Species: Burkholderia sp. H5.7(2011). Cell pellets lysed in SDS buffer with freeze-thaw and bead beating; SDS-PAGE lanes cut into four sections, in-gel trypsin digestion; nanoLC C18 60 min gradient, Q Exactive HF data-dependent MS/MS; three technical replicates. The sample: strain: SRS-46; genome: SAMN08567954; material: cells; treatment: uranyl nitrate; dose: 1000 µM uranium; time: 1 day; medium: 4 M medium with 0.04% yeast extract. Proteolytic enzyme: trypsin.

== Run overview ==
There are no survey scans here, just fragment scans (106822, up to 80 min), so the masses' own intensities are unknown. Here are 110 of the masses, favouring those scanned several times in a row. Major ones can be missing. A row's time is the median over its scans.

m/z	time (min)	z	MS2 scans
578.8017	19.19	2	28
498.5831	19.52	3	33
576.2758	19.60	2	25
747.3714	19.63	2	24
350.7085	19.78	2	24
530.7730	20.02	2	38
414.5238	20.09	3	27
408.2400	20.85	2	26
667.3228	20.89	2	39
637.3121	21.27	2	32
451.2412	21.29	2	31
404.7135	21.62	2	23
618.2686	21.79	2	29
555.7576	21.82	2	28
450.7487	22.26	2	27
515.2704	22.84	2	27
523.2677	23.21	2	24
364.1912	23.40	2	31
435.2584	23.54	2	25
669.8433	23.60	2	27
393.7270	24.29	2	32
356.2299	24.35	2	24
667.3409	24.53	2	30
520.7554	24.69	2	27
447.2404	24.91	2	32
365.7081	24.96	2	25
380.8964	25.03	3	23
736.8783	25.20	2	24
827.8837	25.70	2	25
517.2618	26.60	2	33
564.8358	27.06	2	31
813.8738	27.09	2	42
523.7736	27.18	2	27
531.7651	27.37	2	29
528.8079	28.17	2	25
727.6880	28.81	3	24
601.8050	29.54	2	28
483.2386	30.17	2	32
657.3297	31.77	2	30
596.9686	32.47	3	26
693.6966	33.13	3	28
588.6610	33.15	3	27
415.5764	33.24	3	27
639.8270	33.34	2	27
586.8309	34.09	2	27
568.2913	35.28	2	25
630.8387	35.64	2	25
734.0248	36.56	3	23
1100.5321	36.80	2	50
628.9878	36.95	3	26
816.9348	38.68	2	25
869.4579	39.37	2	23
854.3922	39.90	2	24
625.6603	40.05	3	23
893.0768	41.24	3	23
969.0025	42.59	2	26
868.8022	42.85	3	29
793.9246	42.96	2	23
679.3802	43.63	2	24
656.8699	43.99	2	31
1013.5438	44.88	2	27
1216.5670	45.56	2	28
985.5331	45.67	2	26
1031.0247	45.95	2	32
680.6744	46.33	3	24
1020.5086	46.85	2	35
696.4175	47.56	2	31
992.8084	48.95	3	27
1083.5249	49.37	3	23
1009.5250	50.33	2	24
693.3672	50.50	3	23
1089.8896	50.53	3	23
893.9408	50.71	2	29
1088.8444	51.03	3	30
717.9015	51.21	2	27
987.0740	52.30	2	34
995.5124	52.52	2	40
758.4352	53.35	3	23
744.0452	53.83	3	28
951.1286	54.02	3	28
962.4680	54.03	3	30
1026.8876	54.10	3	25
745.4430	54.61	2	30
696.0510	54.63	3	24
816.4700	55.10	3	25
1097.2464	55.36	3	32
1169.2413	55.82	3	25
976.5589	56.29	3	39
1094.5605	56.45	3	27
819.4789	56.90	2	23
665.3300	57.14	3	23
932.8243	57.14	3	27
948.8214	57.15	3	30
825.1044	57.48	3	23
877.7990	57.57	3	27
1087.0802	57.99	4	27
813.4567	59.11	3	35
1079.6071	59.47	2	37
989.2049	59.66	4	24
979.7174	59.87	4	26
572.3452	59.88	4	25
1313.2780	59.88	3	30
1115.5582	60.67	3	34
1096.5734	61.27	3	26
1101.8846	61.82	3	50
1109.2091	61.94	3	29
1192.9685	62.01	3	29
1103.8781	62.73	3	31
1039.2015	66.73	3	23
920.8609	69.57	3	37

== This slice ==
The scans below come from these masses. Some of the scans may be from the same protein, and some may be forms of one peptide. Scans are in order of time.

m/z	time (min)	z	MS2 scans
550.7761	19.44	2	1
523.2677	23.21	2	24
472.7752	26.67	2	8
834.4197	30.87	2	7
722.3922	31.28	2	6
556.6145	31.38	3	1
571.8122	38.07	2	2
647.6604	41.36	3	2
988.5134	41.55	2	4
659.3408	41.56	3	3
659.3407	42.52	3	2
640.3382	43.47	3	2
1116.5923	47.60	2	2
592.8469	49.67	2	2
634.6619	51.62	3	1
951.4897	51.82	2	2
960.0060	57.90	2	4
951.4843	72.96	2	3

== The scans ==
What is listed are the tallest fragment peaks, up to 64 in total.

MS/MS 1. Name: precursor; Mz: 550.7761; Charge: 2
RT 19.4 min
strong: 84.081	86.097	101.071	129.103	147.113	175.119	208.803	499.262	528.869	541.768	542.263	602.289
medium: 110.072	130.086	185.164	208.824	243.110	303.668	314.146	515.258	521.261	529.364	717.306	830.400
Potential peptides:
- NRLDSPGGER | near certain, 99%
Protein: MerR family transcriptional regulator (VL15_06285, A0A0J6A5Z4, Burkholderia cepacia)
Interpreted peaks: Imm-L/I 86.097; y1 175.119; b4 499.262; y5 515.258; parent-H2O^2+ 541.768; parent-NH3^2+ 542.263; y6 602.289; y8 830.400

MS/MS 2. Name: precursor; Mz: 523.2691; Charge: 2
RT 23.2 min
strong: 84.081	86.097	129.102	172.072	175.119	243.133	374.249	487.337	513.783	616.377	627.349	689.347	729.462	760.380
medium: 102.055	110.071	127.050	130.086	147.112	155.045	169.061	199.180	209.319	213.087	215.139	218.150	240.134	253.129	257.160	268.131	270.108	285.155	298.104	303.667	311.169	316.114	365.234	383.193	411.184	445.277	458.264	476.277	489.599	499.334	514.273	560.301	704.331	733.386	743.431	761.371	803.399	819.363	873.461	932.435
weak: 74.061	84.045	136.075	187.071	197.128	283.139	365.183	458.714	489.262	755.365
Potential peptides:
- GNLAEDGAVAK selected as M+1 | near certain, 99%
Protein: Dihydroxy-acid dehydratase (ilvD, A0A1R1JF72, Burkholderia ubonensis)
Interpreted peaks: Imm-E-H2O 84.045; Imm-K-NH3 84.081; Imm-L/I 86.097; Imm-E 102.055; y1-H2O 129.102; y1-NH3 130.086; y1 147.112; b2-NH3 155.045; b2 172.072; y2 218.150; a3 257.160; b3-NH3 268.131; b3 285.155; int(AED-H2O) 298.104; int(AED) 316.114; y5 445.277; y6 560.301; y7 689.347; y8 760.380; y9 873.461

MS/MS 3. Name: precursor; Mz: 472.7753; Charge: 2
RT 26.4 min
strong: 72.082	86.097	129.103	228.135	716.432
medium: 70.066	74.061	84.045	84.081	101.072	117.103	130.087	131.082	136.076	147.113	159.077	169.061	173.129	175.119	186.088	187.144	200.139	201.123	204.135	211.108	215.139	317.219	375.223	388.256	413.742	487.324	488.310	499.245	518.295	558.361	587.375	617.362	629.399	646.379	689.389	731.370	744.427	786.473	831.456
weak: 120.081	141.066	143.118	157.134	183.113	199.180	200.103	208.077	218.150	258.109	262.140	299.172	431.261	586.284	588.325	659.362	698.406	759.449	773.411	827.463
Potential peptides:
- LSDAAVAAVK | near certain, 98%
Protein: Dihydroxy-acid dehydratase (ilvD, A0A1R1JF72, Burkholderia ubonensis)
Interpreted peaks: Imm-V 72.082; Imm-K-NH3 84.081; Imm-L/I 86.097; y1-H2O 129.103; y1-NH3 130.087; y1 147.113; a2 173.129; b2-H2O 183.113; b2 201.123; int(DAA) 258.109; y3 317.219; y4 388.256; y5 487.324; y6 558.361; y7 629.399; y8 744.427; y9 831.456

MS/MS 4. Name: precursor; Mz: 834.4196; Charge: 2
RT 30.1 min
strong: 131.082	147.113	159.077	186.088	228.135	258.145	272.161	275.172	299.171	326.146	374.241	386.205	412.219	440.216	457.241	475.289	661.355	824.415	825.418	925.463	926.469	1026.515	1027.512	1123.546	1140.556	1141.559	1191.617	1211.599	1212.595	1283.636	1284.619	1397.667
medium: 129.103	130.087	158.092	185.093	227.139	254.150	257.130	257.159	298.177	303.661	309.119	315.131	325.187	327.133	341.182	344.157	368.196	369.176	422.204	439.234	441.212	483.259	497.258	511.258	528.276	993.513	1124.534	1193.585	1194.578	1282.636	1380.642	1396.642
Potential peptides:
- SALNAANTTYE[Carbamidomethyl]TVQK | very likely, 90%
Protein: Phasin (PHA-granule associated protein) (VL15_23155, A0A0J5WHF0, Burkholderia cepacia)
Interpreted peaks: y1-H2O 129.103; y1-NH3 130.087; a2 131.082; y1 147.113; int(NA-CO) 158.092; b2 159.077; int(NA) 186.088; int(LN) 228.135; b3-H2O 254.150; y2-NH3 258.145; b3 272.161; y2 275.172; int(ALN) 299.171; b4-H2O 368.196; b4-NH3 369.176; y3 374.241; b4 386.205; b5-H2O 439.234; b5-NH3 440.216; b5 457.241; y4 475.289; b6-NH3 511.258; b6 528.276; y5 661.355; y6 824.415; parent-H2O^2+ 825.418; y7 925.463; y8 1026.515; y9 1140.556; y10-H2O 1193.585; y10-NH3 1194.578; y10 1211.599; y11 1282.636

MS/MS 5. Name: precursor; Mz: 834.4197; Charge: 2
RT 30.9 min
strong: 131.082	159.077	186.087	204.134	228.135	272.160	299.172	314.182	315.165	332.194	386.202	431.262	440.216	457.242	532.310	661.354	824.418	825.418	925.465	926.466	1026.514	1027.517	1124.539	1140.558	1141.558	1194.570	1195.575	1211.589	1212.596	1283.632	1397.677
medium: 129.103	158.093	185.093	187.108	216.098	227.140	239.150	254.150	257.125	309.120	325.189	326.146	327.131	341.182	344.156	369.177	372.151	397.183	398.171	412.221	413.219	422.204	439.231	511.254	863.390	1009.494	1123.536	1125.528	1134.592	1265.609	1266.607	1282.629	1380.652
Same neutral mass and time as scan 4, whose b5, y5, y6, y7, y8, y9, y10 and y11 recur. So it is probably the same peptide, although on its own this scan gives no match.
Potential peptides: none found

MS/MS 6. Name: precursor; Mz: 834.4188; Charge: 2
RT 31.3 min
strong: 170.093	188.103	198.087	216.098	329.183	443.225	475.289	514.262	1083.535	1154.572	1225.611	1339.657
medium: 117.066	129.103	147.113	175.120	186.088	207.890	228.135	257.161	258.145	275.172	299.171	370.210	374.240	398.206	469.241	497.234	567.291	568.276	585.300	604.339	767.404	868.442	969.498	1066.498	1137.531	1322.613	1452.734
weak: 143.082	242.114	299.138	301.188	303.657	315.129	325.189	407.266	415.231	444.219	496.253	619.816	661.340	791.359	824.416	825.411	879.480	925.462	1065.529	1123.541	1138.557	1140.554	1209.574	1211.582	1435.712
The same precursor as scan 4. A modification may sit on another residue here, which would move the fragments between the two sites. The peaks in common include that scan's y1, y2, y3 and y4.
Potential peptides:
- [Carbamidomethyl]-SALNAANTTYETVQK | toss-up, 60%
Protein: Phasin (PHA-granule associated protein) (VL15_23155, A0A0J5WHF0, Burkholderia cepacia), if the peptide is right
Interpreted peaks: a1 117.066; y1-H2O 129.103; int(AA) 143.082; y1 147.113; int(NA) 186.088; a2 188.103; b2-H2O 198.087; b2 216.098; int(LN) 228.135; y2-H2O 257.161; y2-NH3 258.145; y2 275.172; int(ALN) 299.171; a3 301.188; b3 329.183; int(ALNA) 370.210; y3 374.240; a4 415.231; b4 443.225; y4 475.289; b5-H2O 496.253; b5-NH3 497.234; b5 514.262; b6-H2O 567.291; b6-NH3 568.276; b6 585.300; parent-H2O^2+ 825.411; y7 868.442; y8 969.498; y9-H2O 1065.529; y9-NH3 1066.498; y9 1083.535; y10 1154.572; y11 1225.611; y12-NH3 1322.613; y12 1339.657; y13-NH3 1435.712; y13 1452.734

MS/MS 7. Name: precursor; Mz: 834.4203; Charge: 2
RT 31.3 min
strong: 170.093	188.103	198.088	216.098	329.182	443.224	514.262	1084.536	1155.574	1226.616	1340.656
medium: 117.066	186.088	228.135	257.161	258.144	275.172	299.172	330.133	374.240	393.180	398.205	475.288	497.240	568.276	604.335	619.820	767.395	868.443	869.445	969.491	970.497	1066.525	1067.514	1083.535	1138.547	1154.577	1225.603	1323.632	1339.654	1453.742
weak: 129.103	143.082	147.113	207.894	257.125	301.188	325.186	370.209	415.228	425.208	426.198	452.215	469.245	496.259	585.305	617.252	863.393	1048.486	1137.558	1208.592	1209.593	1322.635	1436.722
Same precursor as scan 4. A modification may sit on another residue here, which would move the fragments between the two sites. The peaks in common include that scan's y1, y2, y3 and y4.
Potential peptides:
- [Carbamidomethyl]-SALNAANTTYETVQK | likely, 70%
Protein: Phasin (PHA-granule associated protein) (VL15_23155, A0A0J5WHF0, Burkholderia cepacia), if the peptide is right
Interpreted peaks: a1 117.066; y1-H2O 129.103; int(AA) 143.082; y1 147.113; int(NA) 186.088; a2 188.103; b2-H2O 198.088; b2 216.098; int(LN) 228.135; int(NAA) 257.125; y2-H2O 257.161; y2-NH3 258.144; y2 275.172; int(ALN) 299.172; a3 301.188; b3 329.182; int(ALNA) 370.209; y3 374.240; a4 415.228; b4-NH3 426.198; b4 443.224; y4 475.288; b5-NH3 497.240; b5 514.262; b6-NH3 568.276; b6 585.305; y5 604.335; y6 767.395; y7 868.443; y8 969.491; y9 1083.535; y10 1154.577; y11-NH3 1208.592; y11-NH3 isotope 1209.593; y11 1225.603; y12-NH3 1322.635; y12 1339.654

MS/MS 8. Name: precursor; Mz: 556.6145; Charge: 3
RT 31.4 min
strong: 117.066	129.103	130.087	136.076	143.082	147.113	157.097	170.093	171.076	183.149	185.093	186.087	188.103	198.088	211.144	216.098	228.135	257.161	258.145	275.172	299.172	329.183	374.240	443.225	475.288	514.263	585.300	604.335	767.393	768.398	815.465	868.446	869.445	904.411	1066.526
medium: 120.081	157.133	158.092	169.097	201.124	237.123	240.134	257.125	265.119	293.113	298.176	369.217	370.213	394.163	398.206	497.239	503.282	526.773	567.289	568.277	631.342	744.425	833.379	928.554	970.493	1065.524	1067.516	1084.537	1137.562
The same neutral mass as scan 4, at another charge. A modification may sit on another residue here, which would move the fragments between the two sites. The peaks in common include that scan's y1, y2, y3 and y4.
Potential peptides:
- [Carbamidomethyl]-SALNAANTTYETVQK | likely, 75%
Protein: Phasin (PHA-granule associated protein) (VL15_23155, A0A0J5WHF0, Burkholderia cepacia), if the peptide is right
Interpreted peaks: a1 117.066; y1-H2O 129.103; y1-NH3 130.087; Imm-Y 136.076; int(AA) 143.082; y1 147.113; int(NA-CO) 158.092; int(NA) 186.087; a2 188.103; b2-H2O 198.088; int(TV) 201.124; b2 216.098; int(LN) 228.135; int(TY-CO) 237.123; int(NAA) 257.125; y2-H2O 257.161; y2-NH3 258.145; int(TY) 265.119; y2 275.172; int(YE) 293.113; int(ALN) 299.172; b3 329.183; y3 374.240; int(TYE) 394.163; b4 443.225; y4 475.288; b5-NH3 497.239; b5 514.263; b6-H2O 567.289; b6-NH3 568.277; b6 585.300; y5 604.335; y6 767.393; y6 isotope 768.398; y7 868.446; y9-H2O 1065.524

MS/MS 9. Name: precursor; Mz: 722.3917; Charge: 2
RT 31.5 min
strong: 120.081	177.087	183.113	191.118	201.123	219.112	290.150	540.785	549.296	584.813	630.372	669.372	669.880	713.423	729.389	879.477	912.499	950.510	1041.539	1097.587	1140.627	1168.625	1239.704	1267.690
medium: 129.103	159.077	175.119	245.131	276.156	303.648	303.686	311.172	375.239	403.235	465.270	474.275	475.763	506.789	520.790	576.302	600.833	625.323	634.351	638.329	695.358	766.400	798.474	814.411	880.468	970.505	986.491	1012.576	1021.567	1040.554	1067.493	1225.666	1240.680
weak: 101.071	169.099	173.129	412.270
Potential peptides:
- FAALARPANQGAVTG | near certain, 99%
Protein: Dihydroxy-acid dehydratase (ilvD, A0A1R1JF72, Burkholderia ubonensis)
Interpreted peaks: Imm-Q 101.071; Imm-F 120.081; y2-H2O 159.077; int(PA) 169.099; int(VT-CO) 173.129; y2 177.087; int(VT-H2O) 183.113; a2 191.118; int(VT) 201.123; b2 219.112; y3 276.156; b3 290.150; a4 375.239; b4 403.235; int(ALAR) 412.270; b5 474.275; b10^2+ 520.790; b11-NH3^2+ 540.785; b11^2+ 549.296; b12-NH3^2+ 576.302; b12^2+ 584.813; b6 630.372; b13^2+ 634.351; y9 814.411; b9 912.499; y10 970.505; a10 1012.576; b10 1040.554; y11 1041.539; b11 1097.587; a12 1140.627; b12 1168.625; y13 1225.666; a13 1239.704; b13 1267.690

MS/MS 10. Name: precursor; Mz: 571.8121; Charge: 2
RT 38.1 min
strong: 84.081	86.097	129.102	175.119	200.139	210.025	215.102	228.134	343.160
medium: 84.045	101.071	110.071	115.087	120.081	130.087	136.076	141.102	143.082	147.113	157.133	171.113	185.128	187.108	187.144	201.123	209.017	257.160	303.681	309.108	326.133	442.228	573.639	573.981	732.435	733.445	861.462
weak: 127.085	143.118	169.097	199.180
Potential peptides: none found

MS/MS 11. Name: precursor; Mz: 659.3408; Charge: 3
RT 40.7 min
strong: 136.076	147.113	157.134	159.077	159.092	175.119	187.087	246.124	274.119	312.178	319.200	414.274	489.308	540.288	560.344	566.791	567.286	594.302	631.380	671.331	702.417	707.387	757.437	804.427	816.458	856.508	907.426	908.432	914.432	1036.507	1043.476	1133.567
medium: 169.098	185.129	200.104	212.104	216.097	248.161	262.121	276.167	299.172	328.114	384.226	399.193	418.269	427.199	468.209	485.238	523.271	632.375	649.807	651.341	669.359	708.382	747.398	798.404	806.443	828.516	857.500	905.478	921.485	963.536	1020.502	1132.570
Potential peptides:
- QAVE[Carbamidomethyl]IAETNFNAAAAVATK | likely, 75%
Protein: Phasin (PHA-granule associated protein) (VL15_23155, A0A0J5WHF0, Burkholderia cepacia), if the peptide is right
Interpreted peaks: y1 147.113; b2 200.104; y2 248.161; b3 299.172; y3 319.200; y4 418.269; b4-NH3 468.209; b4 485.238; y5 489.308; y6 560.344; y7 631.380; b6-H2O 651.341; b6 669.359; y8 702.417; b7 798.404; y9 816.458; y10 963.536

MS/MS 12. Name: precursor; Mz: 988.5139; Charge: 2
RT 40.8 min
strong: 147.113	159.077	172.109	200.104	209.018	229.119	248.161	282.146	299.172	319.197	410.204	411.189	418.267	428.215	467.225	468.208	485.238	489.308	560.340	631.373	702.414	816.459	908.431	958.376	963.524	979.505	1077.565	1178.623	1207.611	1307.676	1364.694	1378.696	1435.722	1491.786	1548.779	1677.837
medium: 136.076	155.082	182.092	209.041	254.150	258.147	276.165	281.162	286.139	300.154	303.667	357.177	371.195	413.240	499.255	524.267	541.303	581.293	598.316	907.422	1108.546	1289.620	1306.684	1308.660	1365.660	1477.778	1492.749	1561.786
Potential peptides:
- QAVEIAE[Carbamidomethyl]TNFNAAAAVATK | toss-up, 40%
- QAVE[Carbamidomethyl]IAETNFNAAAAVATK | long shot, 30%
Protein: Phasin (PHA-granule associated protein) (VL15_23155, A0A0J5WHF0, Burkholderia cepacia), if the peptide is right
Interpreted peaks, taking the likeliest candidate: y1 147.113; a2 172.109; b2-H2O 182.092; b2 200.104; int(VE) 229.119; y2 248.161; b3-H2O 281.162; b3-NH3 282.146; b3 299.172; int(AVE) 300.154; y3 319.197; int(IAE[Carbamidomethyl]) 371.195; b4-H2O 410.204; b4-NH3 411.189; int(AVEI) 413.240; y4 418.267; b4 428.215; y5 489.308; b5-NH3 524.267; b5 541.303; y6 560.340; y12-NH3^2+ 581.293; y7 631.373; y8 702.414; y9 816.459; y10 963.524; parent-H2O^2+ 979.505; y11 1077.565; y12 1178.623; y13 1364.694; y14 1435.722; y15 1548.779; y16 1677.837

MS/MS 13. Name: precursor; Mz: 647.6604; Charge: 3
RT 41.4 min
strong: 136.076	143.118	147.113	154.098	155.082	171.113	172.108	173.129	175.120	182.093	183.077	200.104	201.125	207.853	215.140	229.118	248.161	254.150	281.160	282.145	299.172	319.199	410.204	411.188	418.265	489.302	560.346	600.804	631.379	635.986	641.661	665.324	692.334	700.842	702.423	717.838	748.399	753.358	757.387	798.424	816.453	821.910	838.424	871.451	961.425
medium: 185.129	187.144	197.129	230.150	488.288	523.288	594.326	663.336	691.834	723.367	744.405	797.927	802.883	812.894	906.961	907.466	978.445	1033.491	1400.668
Potential peptides:
- QAVEIAETNFNAAAAVATK, carrying a sodium ion in place of a proton (+21.982 Da) at an undetermined site | very likely, 90%
Protein: Phasin (PHA-granule associated protein) (VL15_23155, A0A0J5WHF0, Burkholderia cepacia)
Interpreted peaks: int(AV-CO) 143.118; y1 147.113; int(AV) 171.113; a2 172.108; b2-H2O 182.093; b2-NH3 183.077; int(IA) 185.129; b2 200.104; y4-NH3^2+ 201.125; int(VE) 229.118; y2-H2O 230.150; y2 248.161; b3-H2O 281.160; b3-NH3 282.145; b3 299.172; y3 319.199; b4-H2O 410.204; b4-NH3 411.188; y4 418.265; y5 489.302; b5-H2O 523.288; y6 560.346; b6-H2O 594.326; y7 631.379; parent-H2O^3+ 641.661; y13^2+ 665.324; y14-H2O^2+ 691.834; y14-NH3^2+ 692.334; y14^2+ 700.842; y8 702.423; y15^2+ 757.387; y16-H2O^2+ 812.894; y9 816.453; y16^2+ 821.910; y17^2+ 871.451; y18^2+ 906.961; y18^2+ isotope 907.466; b9-NH3 961.425; b9 978.445; y14 1400.668

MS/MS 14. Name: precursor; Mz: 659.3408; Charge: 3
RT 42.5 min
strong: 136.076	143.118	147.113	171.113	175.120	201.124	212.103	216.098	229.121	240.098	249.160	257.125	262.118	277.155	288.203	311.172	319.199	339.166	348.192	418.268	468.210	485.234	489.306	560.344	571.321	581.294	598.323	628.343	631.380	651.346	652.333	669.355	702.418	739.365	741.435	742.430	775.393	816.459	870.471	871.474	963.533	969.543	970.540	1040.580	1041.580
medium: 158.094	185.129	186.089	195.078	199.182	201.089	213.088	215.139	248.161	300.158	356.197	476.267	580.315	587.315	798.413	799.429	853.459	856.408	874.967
Relative to scan 13, this peptide measures about 35.04 Da heavier. Recurring here: scan 13's y2, y3, y4, y5, y6, y7, y8 and y9.
Potential peptides:
- [Carbamidomethyl]-QAVEIAETNFNAAAAVATK | toss-up, 55%
Protein: Phasin (PHA-granule associated protein) (VL15_23155, A0A0J5WHF0, Burkholderia cepacia), if the peptide is right
Interpreted peaks: y1 147.113; a1 158.094; b1 186.089; y4-NH3^2+ 201.124; b2-NH3 240.098; y2 248.161; b2 257.125; int(AVE) 300.158; y3 319.199; b3-NH3 339.166; b3 356.197; y4 418.268; b4-NH3 468.210; b4 485.234; y5 489.306; y6 560.344; b5-H2O 580.315; b5-NH3 581.294; b5 598.323; y7 631.380; b6-H2O 651.346; b6-NH3 652.333; b6 669.355; y8 702.418; b7 798.413; y9-NH3 799.429; y9 816.459; y10 963.533

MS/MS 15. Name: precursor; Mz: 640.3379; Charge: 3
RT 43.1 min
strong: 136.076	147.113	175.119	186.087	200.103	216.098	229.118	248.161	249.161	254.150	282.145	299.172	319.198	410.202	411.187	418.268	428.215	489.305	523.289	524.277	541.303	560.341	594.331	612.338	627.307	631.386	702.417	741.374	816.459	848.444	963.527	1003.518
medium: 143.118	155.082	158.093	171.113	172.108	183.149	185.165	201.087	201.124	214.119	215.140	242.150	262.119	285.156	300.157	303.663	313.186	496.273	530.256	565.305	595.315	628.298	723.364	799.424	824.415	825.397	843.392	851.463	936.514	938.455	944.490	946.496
Compared with scan 13, the neutral mass is about 21.97 Da lighter. Recurring here: scan 13's y1, y2, y3, y4, y5, y6, y8 and y9.
Potential peptides:
- QAVEIAETNFNAAAAVATK | near certain, 99%
Protein: Phasin (PHA-granule associated protein) (VL15_23155, A0A0J5WHF0, Burkholderia cepacia)
Interpreted peaks: int(AV-CO) 143.118; y1 147.113; int(NA-CO) 158.093; int(AV) 171.113; a2 172.108; int(NA) 186.087; b2 200.103; int(AE) 201.087; y4-NH3^2+ 201.124; int(AAA) 214.119; int(TN) 216.098; int(VE) 229.118; int(AAV) 242.150; y2 248.161; int(NF) 262.119; b3-NH3 282.145; int(AAAA) 285.156; b3 299.172; int(AVE) 300.157; int(AAAV) 313.186; y3 319.198; b4-H2O 410.202; b4-NH3 411.187; y4 418.268; b4 428.215; y5 489.305; b5-H2O 523.289; b5-NH3 524.277; b5 541.303; y6 560.341; b6-H2O 594.331; b6-NH3 595.315; b6 612.338; y8 702.417; b7-H2O 723.364; b7 741.374; y9 816.459; b8-H2O 824.415; b8-NH3 825.397; b9-H2O 938.455; y10-NH3 946.496; y10 963.527

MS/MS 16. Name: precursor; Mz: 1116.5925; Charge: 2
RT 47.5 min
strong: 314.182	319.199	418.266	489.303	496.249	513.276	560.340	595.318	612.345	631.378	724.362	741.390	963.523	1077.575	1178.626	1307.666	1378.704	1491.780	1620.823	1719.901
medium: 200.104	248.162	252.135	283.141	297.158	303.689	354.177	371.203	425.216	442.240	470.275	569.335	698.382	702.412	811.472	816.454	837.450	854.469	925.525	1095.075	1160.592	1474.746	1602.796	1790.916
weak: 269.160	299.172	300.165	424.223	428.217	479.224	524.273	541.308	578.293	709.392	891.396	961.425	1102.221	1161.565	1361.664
Relative to scan 15, the neutral mass is about 313.18 Da heavier. The peaks in common include scan 15's y2, y3, y4, y5, y6, y8, y9 and y10. Shifted by that mass: that scan's b2 to 513.276 (b5 here), b3 to 612.345 (b6 here), b4 to 741.390 (b7 here), b5 to 854.469 (b8 here), b6 to 925.525 (b9 here).
Potential peptides:
- AAK[Carbamyl]QAVEIAETNFNAAAAVATK | very likely, 90%
Protein: Phasin (PHA-granule associated protein) (VL15_23155, A0A0J5WHF0, Burkholderia cepacia)
Interpreted peaks: int(QA) 200.104; y2 248.162; b3-NH3 297.158; int(QAV) 299.172; int(K[Carbamyl]Q) 300.165; b3 314.182; y3 319.199; int(AK[Carbamyl]Q) 371.203; y4 418.266; b4-H2O 424.223; b4-NH3 425.216; int(QAVE) 428.217; b4 442.240; int(K[Carbamyl]QAV) 470.275; y5 489.303; b5-NH3 496.249; b5 513.276; y6 560.340; b11^2+ 578.293; b6-NH3 595.318; b6 612.345; y7 631.378; y8 702.412; b7-NH3 724.362; b7 741.390; y9 816.454; b8-NH3 837.450; b8 854.469; b9 925.525; y10 963.523; y11 1077.575; y12-H2O 1160.592; y12 1178.626; y13 1307.666; y14-NH3 1361.664; y14 1378.704; y15-NH3 1474.746; y15 1491.780; y16-H2O 1602.796; y16 1620.823; y17 1719.901; y18 1790.916

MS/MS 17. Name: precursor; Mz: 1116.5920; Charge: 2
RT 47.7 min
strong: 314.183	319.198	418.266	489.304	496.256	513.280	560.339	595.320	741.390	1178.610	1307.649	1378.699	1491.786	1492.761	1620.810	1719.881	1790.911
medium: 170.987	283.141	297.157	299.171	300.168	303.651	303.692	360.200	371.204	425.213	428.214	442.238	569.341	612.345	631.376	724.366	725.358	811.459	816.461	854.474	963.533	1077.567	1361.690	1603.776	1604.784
Same precursor as scan 16 and at about the same time. The peaks in common include that scan's y11, y12, y13, y14, y15, y16, y17 and y18.
Potential peptides:
- AAK[Carbamyl]QAVEIAETNFNAAAAVATK | very likely, 90%
Protein: Phasin (PHA-granule associated protein) (VL15_23155, A0A0J5WHF0, Burkholderia cepacia)
Interpreted peaks: b3-NH3 297.157; int(QAV) 299.171; int(K[Carbamyl]Q) 300.168; b3 314.183; y3 319.198; int(AK[Carbamyl]Q) 371.204; y4 418.266; b4-NH3 425.213; int(QAVE) 428.214; b4 442.238; y5 489.304; b5-NH3 496.256; b5 513.280; y6 560.339; b6-NH3 595.320; b6 612.345; y7 631.376; b7-NH3 724.366; b7 741.390; y9 816.461; b8 854.474; y10 963.533; y11 1077.567; y12 1178.610; y13 1307.649; y14-NH3 1361.690; y14 1378.699; y15 1491.786; y16-NH3 1603.776; y16-NH3 isotope 1604.784; y16 1620.810; y17 1719.881; y18 1790.911

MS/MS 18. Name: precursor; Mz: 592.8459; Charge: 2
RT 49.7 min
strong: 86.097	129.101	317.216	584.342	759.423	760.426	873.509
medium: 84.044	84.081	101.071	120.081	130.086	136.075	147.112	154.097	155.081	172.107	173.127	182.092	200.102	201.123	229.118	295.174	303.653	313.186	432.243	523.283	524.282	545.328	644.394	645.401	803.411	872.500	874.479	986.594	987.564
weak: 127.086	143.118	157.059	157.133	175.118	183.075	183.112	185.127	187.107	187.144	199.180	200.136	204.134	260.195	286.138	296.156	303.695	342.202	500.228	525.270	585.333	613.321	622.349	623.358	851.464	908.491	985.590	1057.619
Potential peptides:
- QALLDVIDGLK | near certain, 99%
Protein: MerR family transcriptional regulator (VL15_06285, A0A0J6A5Z4, Burkholderia cepacia)
Interpreted peaks: Imm-Q-NH3 84.044; Imm-K-NH3 84.081; Imm-L/I 86.097; a1 101.071; y1-H2O 129.101; y1-NH3 130.086; y1 147.112; int(AL-CO) 157.133; a2 172.107; b2-H2O 182.092; b2-NH3 183.075; int(AL) 185.127; b2 200.102; int(LD-CO) 201.123; int(LD) 229.118; y2 260.195; int(IDG) 286.138; b3-H2O 295.174; b3-NH3 296.156; b3 313.186; y3 317.216; int(LLD) 342.202; y4 432.243; b5-H2O 523.283; y5 545.328; b6-H2O 622.349; y6 644.394; y7 759.423; y8 872.500; y9 985.590

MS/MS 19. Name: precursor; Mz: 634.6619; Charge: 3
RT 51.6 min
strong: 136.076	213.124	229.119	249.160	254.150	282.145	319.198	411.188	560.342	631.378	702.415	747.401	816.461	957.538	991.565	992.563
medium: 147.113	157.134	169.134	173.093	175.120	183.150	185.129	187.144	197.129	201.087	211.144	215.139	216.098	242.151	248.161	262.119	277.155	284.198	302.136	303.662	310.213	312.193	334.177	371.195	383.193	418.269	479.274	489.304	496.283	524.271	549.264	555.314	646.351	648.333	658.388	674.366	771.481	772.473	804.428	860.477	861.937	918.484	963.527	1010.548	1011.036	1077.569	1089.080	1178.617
Compared with scan 15, this peptide measures about 17.03 Da lighter. Recurring here: that scan's y2, y3, y4, y5, y6, y8, y9 and y10. Shifted by that mass: that scan's b3 to 282.145, b4 to 411.188, b5 to 524.271.
Potential peptides:
- [Gln->pyro-Glu]-QAVEIAETNFNAAAAVATK | near certain, 99%
Protein: Phasin (PHA-granule associated protein) (VL15_23155, A0A0J5WHF0, Burkholderia cepacia)
Interpreted peaks: y1 147.113; int(AAV) 242.151; y2 248.161; a3 254.150; b3 282.145; int(AET) 302.136; y3 319.198; a4 383.193; b4 411.188; y4 418.269; y5 489.304; b5 524.271; y6 560.342; y7 631.378; y8 702.415; y9 816.461; y10 963.527; y11 1077.569; y12 1178.617

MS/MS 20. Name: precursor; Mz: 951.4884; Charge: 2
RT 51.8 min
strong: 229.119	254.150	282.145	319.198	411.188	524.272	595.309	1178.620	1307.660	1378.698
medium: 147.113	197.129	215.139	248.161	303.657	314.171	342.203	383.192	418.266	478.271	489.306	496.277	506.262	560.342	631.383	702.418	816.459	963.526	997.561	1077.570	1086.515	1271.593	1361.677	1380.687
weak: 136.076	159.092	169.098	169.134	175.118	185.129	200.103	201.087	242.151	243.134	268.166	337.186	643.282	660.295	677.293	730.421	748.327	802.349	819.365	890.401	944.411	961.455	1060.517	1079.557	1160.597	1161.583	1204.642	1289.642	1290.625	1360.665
Same neutral mass as scan 19, in a different charge state and at about the same time. The peaks in common include that scan's y5, y6, y7, y8, y9, y10, y11 and y12.
Potential peptides:
- [Gln->pyro-Glu]-QAVEIAETNFNAAAAVATK | near certain, 99%
Protein: Phasin (PHA-granule associated protein) (VL15_23155, A0A0J5WHF0, Burkholderia cepacia)
Interpreted peaks: y1 147.113; int(IA) 185.129; int(AE) 201.087; int(EI-CO) 215.139; int(VE) 229.119; int(AAV) 242.151; int(EI) 243.134; y2 248.161; a3 254.150; b3 282.145; int(EIA) 314.171; y3 319.198; int(VEI) 342.203; a4 383.192; b4 411.188; y4 418.266; y5 489.306; a5 496.277; b5-H2O 506.262; b5 524.272; y6 560.342; b6 595.309; y7 631.383; y8 702.418; y9 816.459; y10 963.526; y11 1077.570; b10 1086.515; y12-H2O 1160.597; y12-NH3 1161.583; y12 1178.620; b12 1271.593; y13-H2O 1289.642; y13-NH3 1290.625; y13 1307.660; y14-NH3 1361.677; y14 1378.698

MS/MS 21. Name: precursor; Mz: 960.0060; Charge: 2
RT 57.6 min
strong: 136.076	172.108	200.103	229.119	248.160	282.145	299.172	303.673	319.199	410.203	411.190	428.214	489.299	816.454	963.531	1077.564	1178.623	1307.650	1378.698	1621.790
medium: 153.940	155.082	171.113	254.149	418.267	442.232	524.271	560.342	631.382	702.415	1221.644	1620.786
Same neutral mass as scan 15, at another charge, but 14 min later. Recurring here: that scan's y2, y3, y4, y5, y6, y8, y9 and y10.
Potential peptides:
- QAVEIAETNFNAAAAVATK | very likely, 90%
Protein: Phasin (PHA-granule associated protein) (VL15_23155, A0A0J5WHF0, Burkholderia cepacia)
Interpreted peaks: int(AV) 171.113; a2 172.108; b2 200.103; int(VE) 229.119; y2 248.160; b3-NH3 282.145; b3 299.172; y3 319.199; b4-H2O 410.203; b4-NH3 411.190; y4 418.267; b4 428.214; y5 489.299; b5-NH3 524.271; y6 560.342; y7 631.382; y8 702.415; y9 816.454; y10 963.531; y11 1077.564; y12 1178.623; y13 1307.650; y14 1378.698

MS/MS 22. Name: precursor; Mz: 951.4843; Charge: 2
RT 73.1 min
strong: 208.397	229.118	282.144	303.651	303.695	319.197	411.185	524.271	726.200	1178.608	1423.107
Same precursor as scan 20, but 21 min later. The peaks in common include scan 20's b3, b4, b5, y3 and y12.
Potential peptides:
- [Gln->pyro-Glu]-QAVEIAETNFNAAAAVATK | very likely, 90%
Protein: Phasin (PHA-granule associated protein) (VL15_23155, A0A0J5WHF0, Burkholderia cepacia)
Interpreted peaks: int(VE) 229.118; b3 282.144; y3 319.197; b4 411.185; b5 524.271; y12 1178.608

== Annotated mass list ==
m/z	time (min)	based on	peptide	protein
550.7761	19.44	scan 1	NRLDSPGGER	MerR family transcriptional regulator (A0A0J6A5Z4)
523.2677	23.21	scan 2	GNLAEDGAVAK selected as M+1	ilvD
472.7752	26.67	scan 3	LSDAAVAAVK	ilvD
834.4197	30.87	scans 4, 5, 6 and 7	SALNAANTTYE[Carbamidomethyl]TVQK	Phasin (PHA-granule associated protein) (A0A0J5WHF0)
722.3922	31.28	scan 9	FAALARPANQGAVTG	ilvD
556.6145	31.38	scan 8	[Carbamidomethyl]-SALNAANTTYETVQK (uncertain)	Phasin (PHA-granule associated protein) (A0A0J5WHF0), if the peptide is right
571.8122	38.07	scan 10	unlabelled	-
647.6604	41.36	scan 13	QAVEIAETNFNAAAAVATK and a sodium ion in place of a proton (+21.982 Da), position not fixed by the fragments	Phasin (PHA-granule associated protein) (A0A0J5WHF0)
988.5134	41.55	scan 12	QAVEIAE[Carbamidomethyl]TNFNAAAAVATK (only a guess)	Phasin (PHA-granule associated protein) (A0A0J5WHF0), if the peptide is right
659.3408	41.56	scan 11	QAVE[Carbamidomethyl]IAETNFNAAAAVATK (uncertain)	Phasin (PHA-granule associated protein) (A0A0J5WHF0), if the peptide is right
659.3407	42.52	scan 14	[Carbamidomethyl]-QAVEIAETNFNAAAAVATK (uncertain)	Phasin (PHA-granule associated protein) (A0A0J5WHF0), if the peptide is right
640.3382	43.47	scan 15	QAVEIAETNFNAAAAVATK	Phasin (PHA-granule associated protein) (A0A0J5WHF0)
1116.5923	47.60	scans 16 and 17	AAK[Carbamyl]QAVEIAETNFNAAAAVATK	Phasin (PHA-granule associated protein) (A0A0J5WHF0)
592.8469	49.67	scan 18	QALLDVIDGLK	MerR family transcriptional regulator (A0A0J6A5Z4)
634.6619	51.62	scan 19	[Gln->pyro-Glu]-QAVEIAETNFNAAAAVATK	Phasin (PHA-granule associated protein) (A0A0J5WHF0)
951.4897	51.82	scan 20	[Gln->pyro-Glu]-QAVEIAETNFNAAAAVATK	Phasin (PHA-granule associated protein) (A0A0J5WHF0)
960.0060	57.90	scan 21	QAVEIAETNFNAAAAVATK	Phasin (PHA-granule associated protein) (A0A0J5WHF0)
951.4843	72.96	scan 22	[Gln->pyro-Glu]-QAVEIAETNFNAAAAVATK	Phasin (PHA-granule associated protein) (A0A0J5WHF0)

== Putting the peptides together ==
- Scans 1 and 18: 2 peptides of MerR family transcriptional regulator (VL15_06285, A0A0J6A5Z4, Burkholderia cepacia). These scans cover residues 84-93 and 126-136 of its 138 residues.
- Scans 2, 3 and 9: 3 peptides of Dihydroxy-acid dehydratase (ilvD, A0A1R1JF72, Burkholderia ubonensis). These scans cover residues 57-66, 385-395 and 543-557 of its 557 residues.
- Scans 4, 13, 15, 16, 17, 19, 20, 21 and 22: 3 peptides of Phasin (PHA-granule associated protein) (VL15_23155, A0A0J5WHF0, Burkholderia cepacia). These scans cover residues 137-173 of its 188 residues. Scans 6, 7, 8, 11, 12 and 14 may belong here too.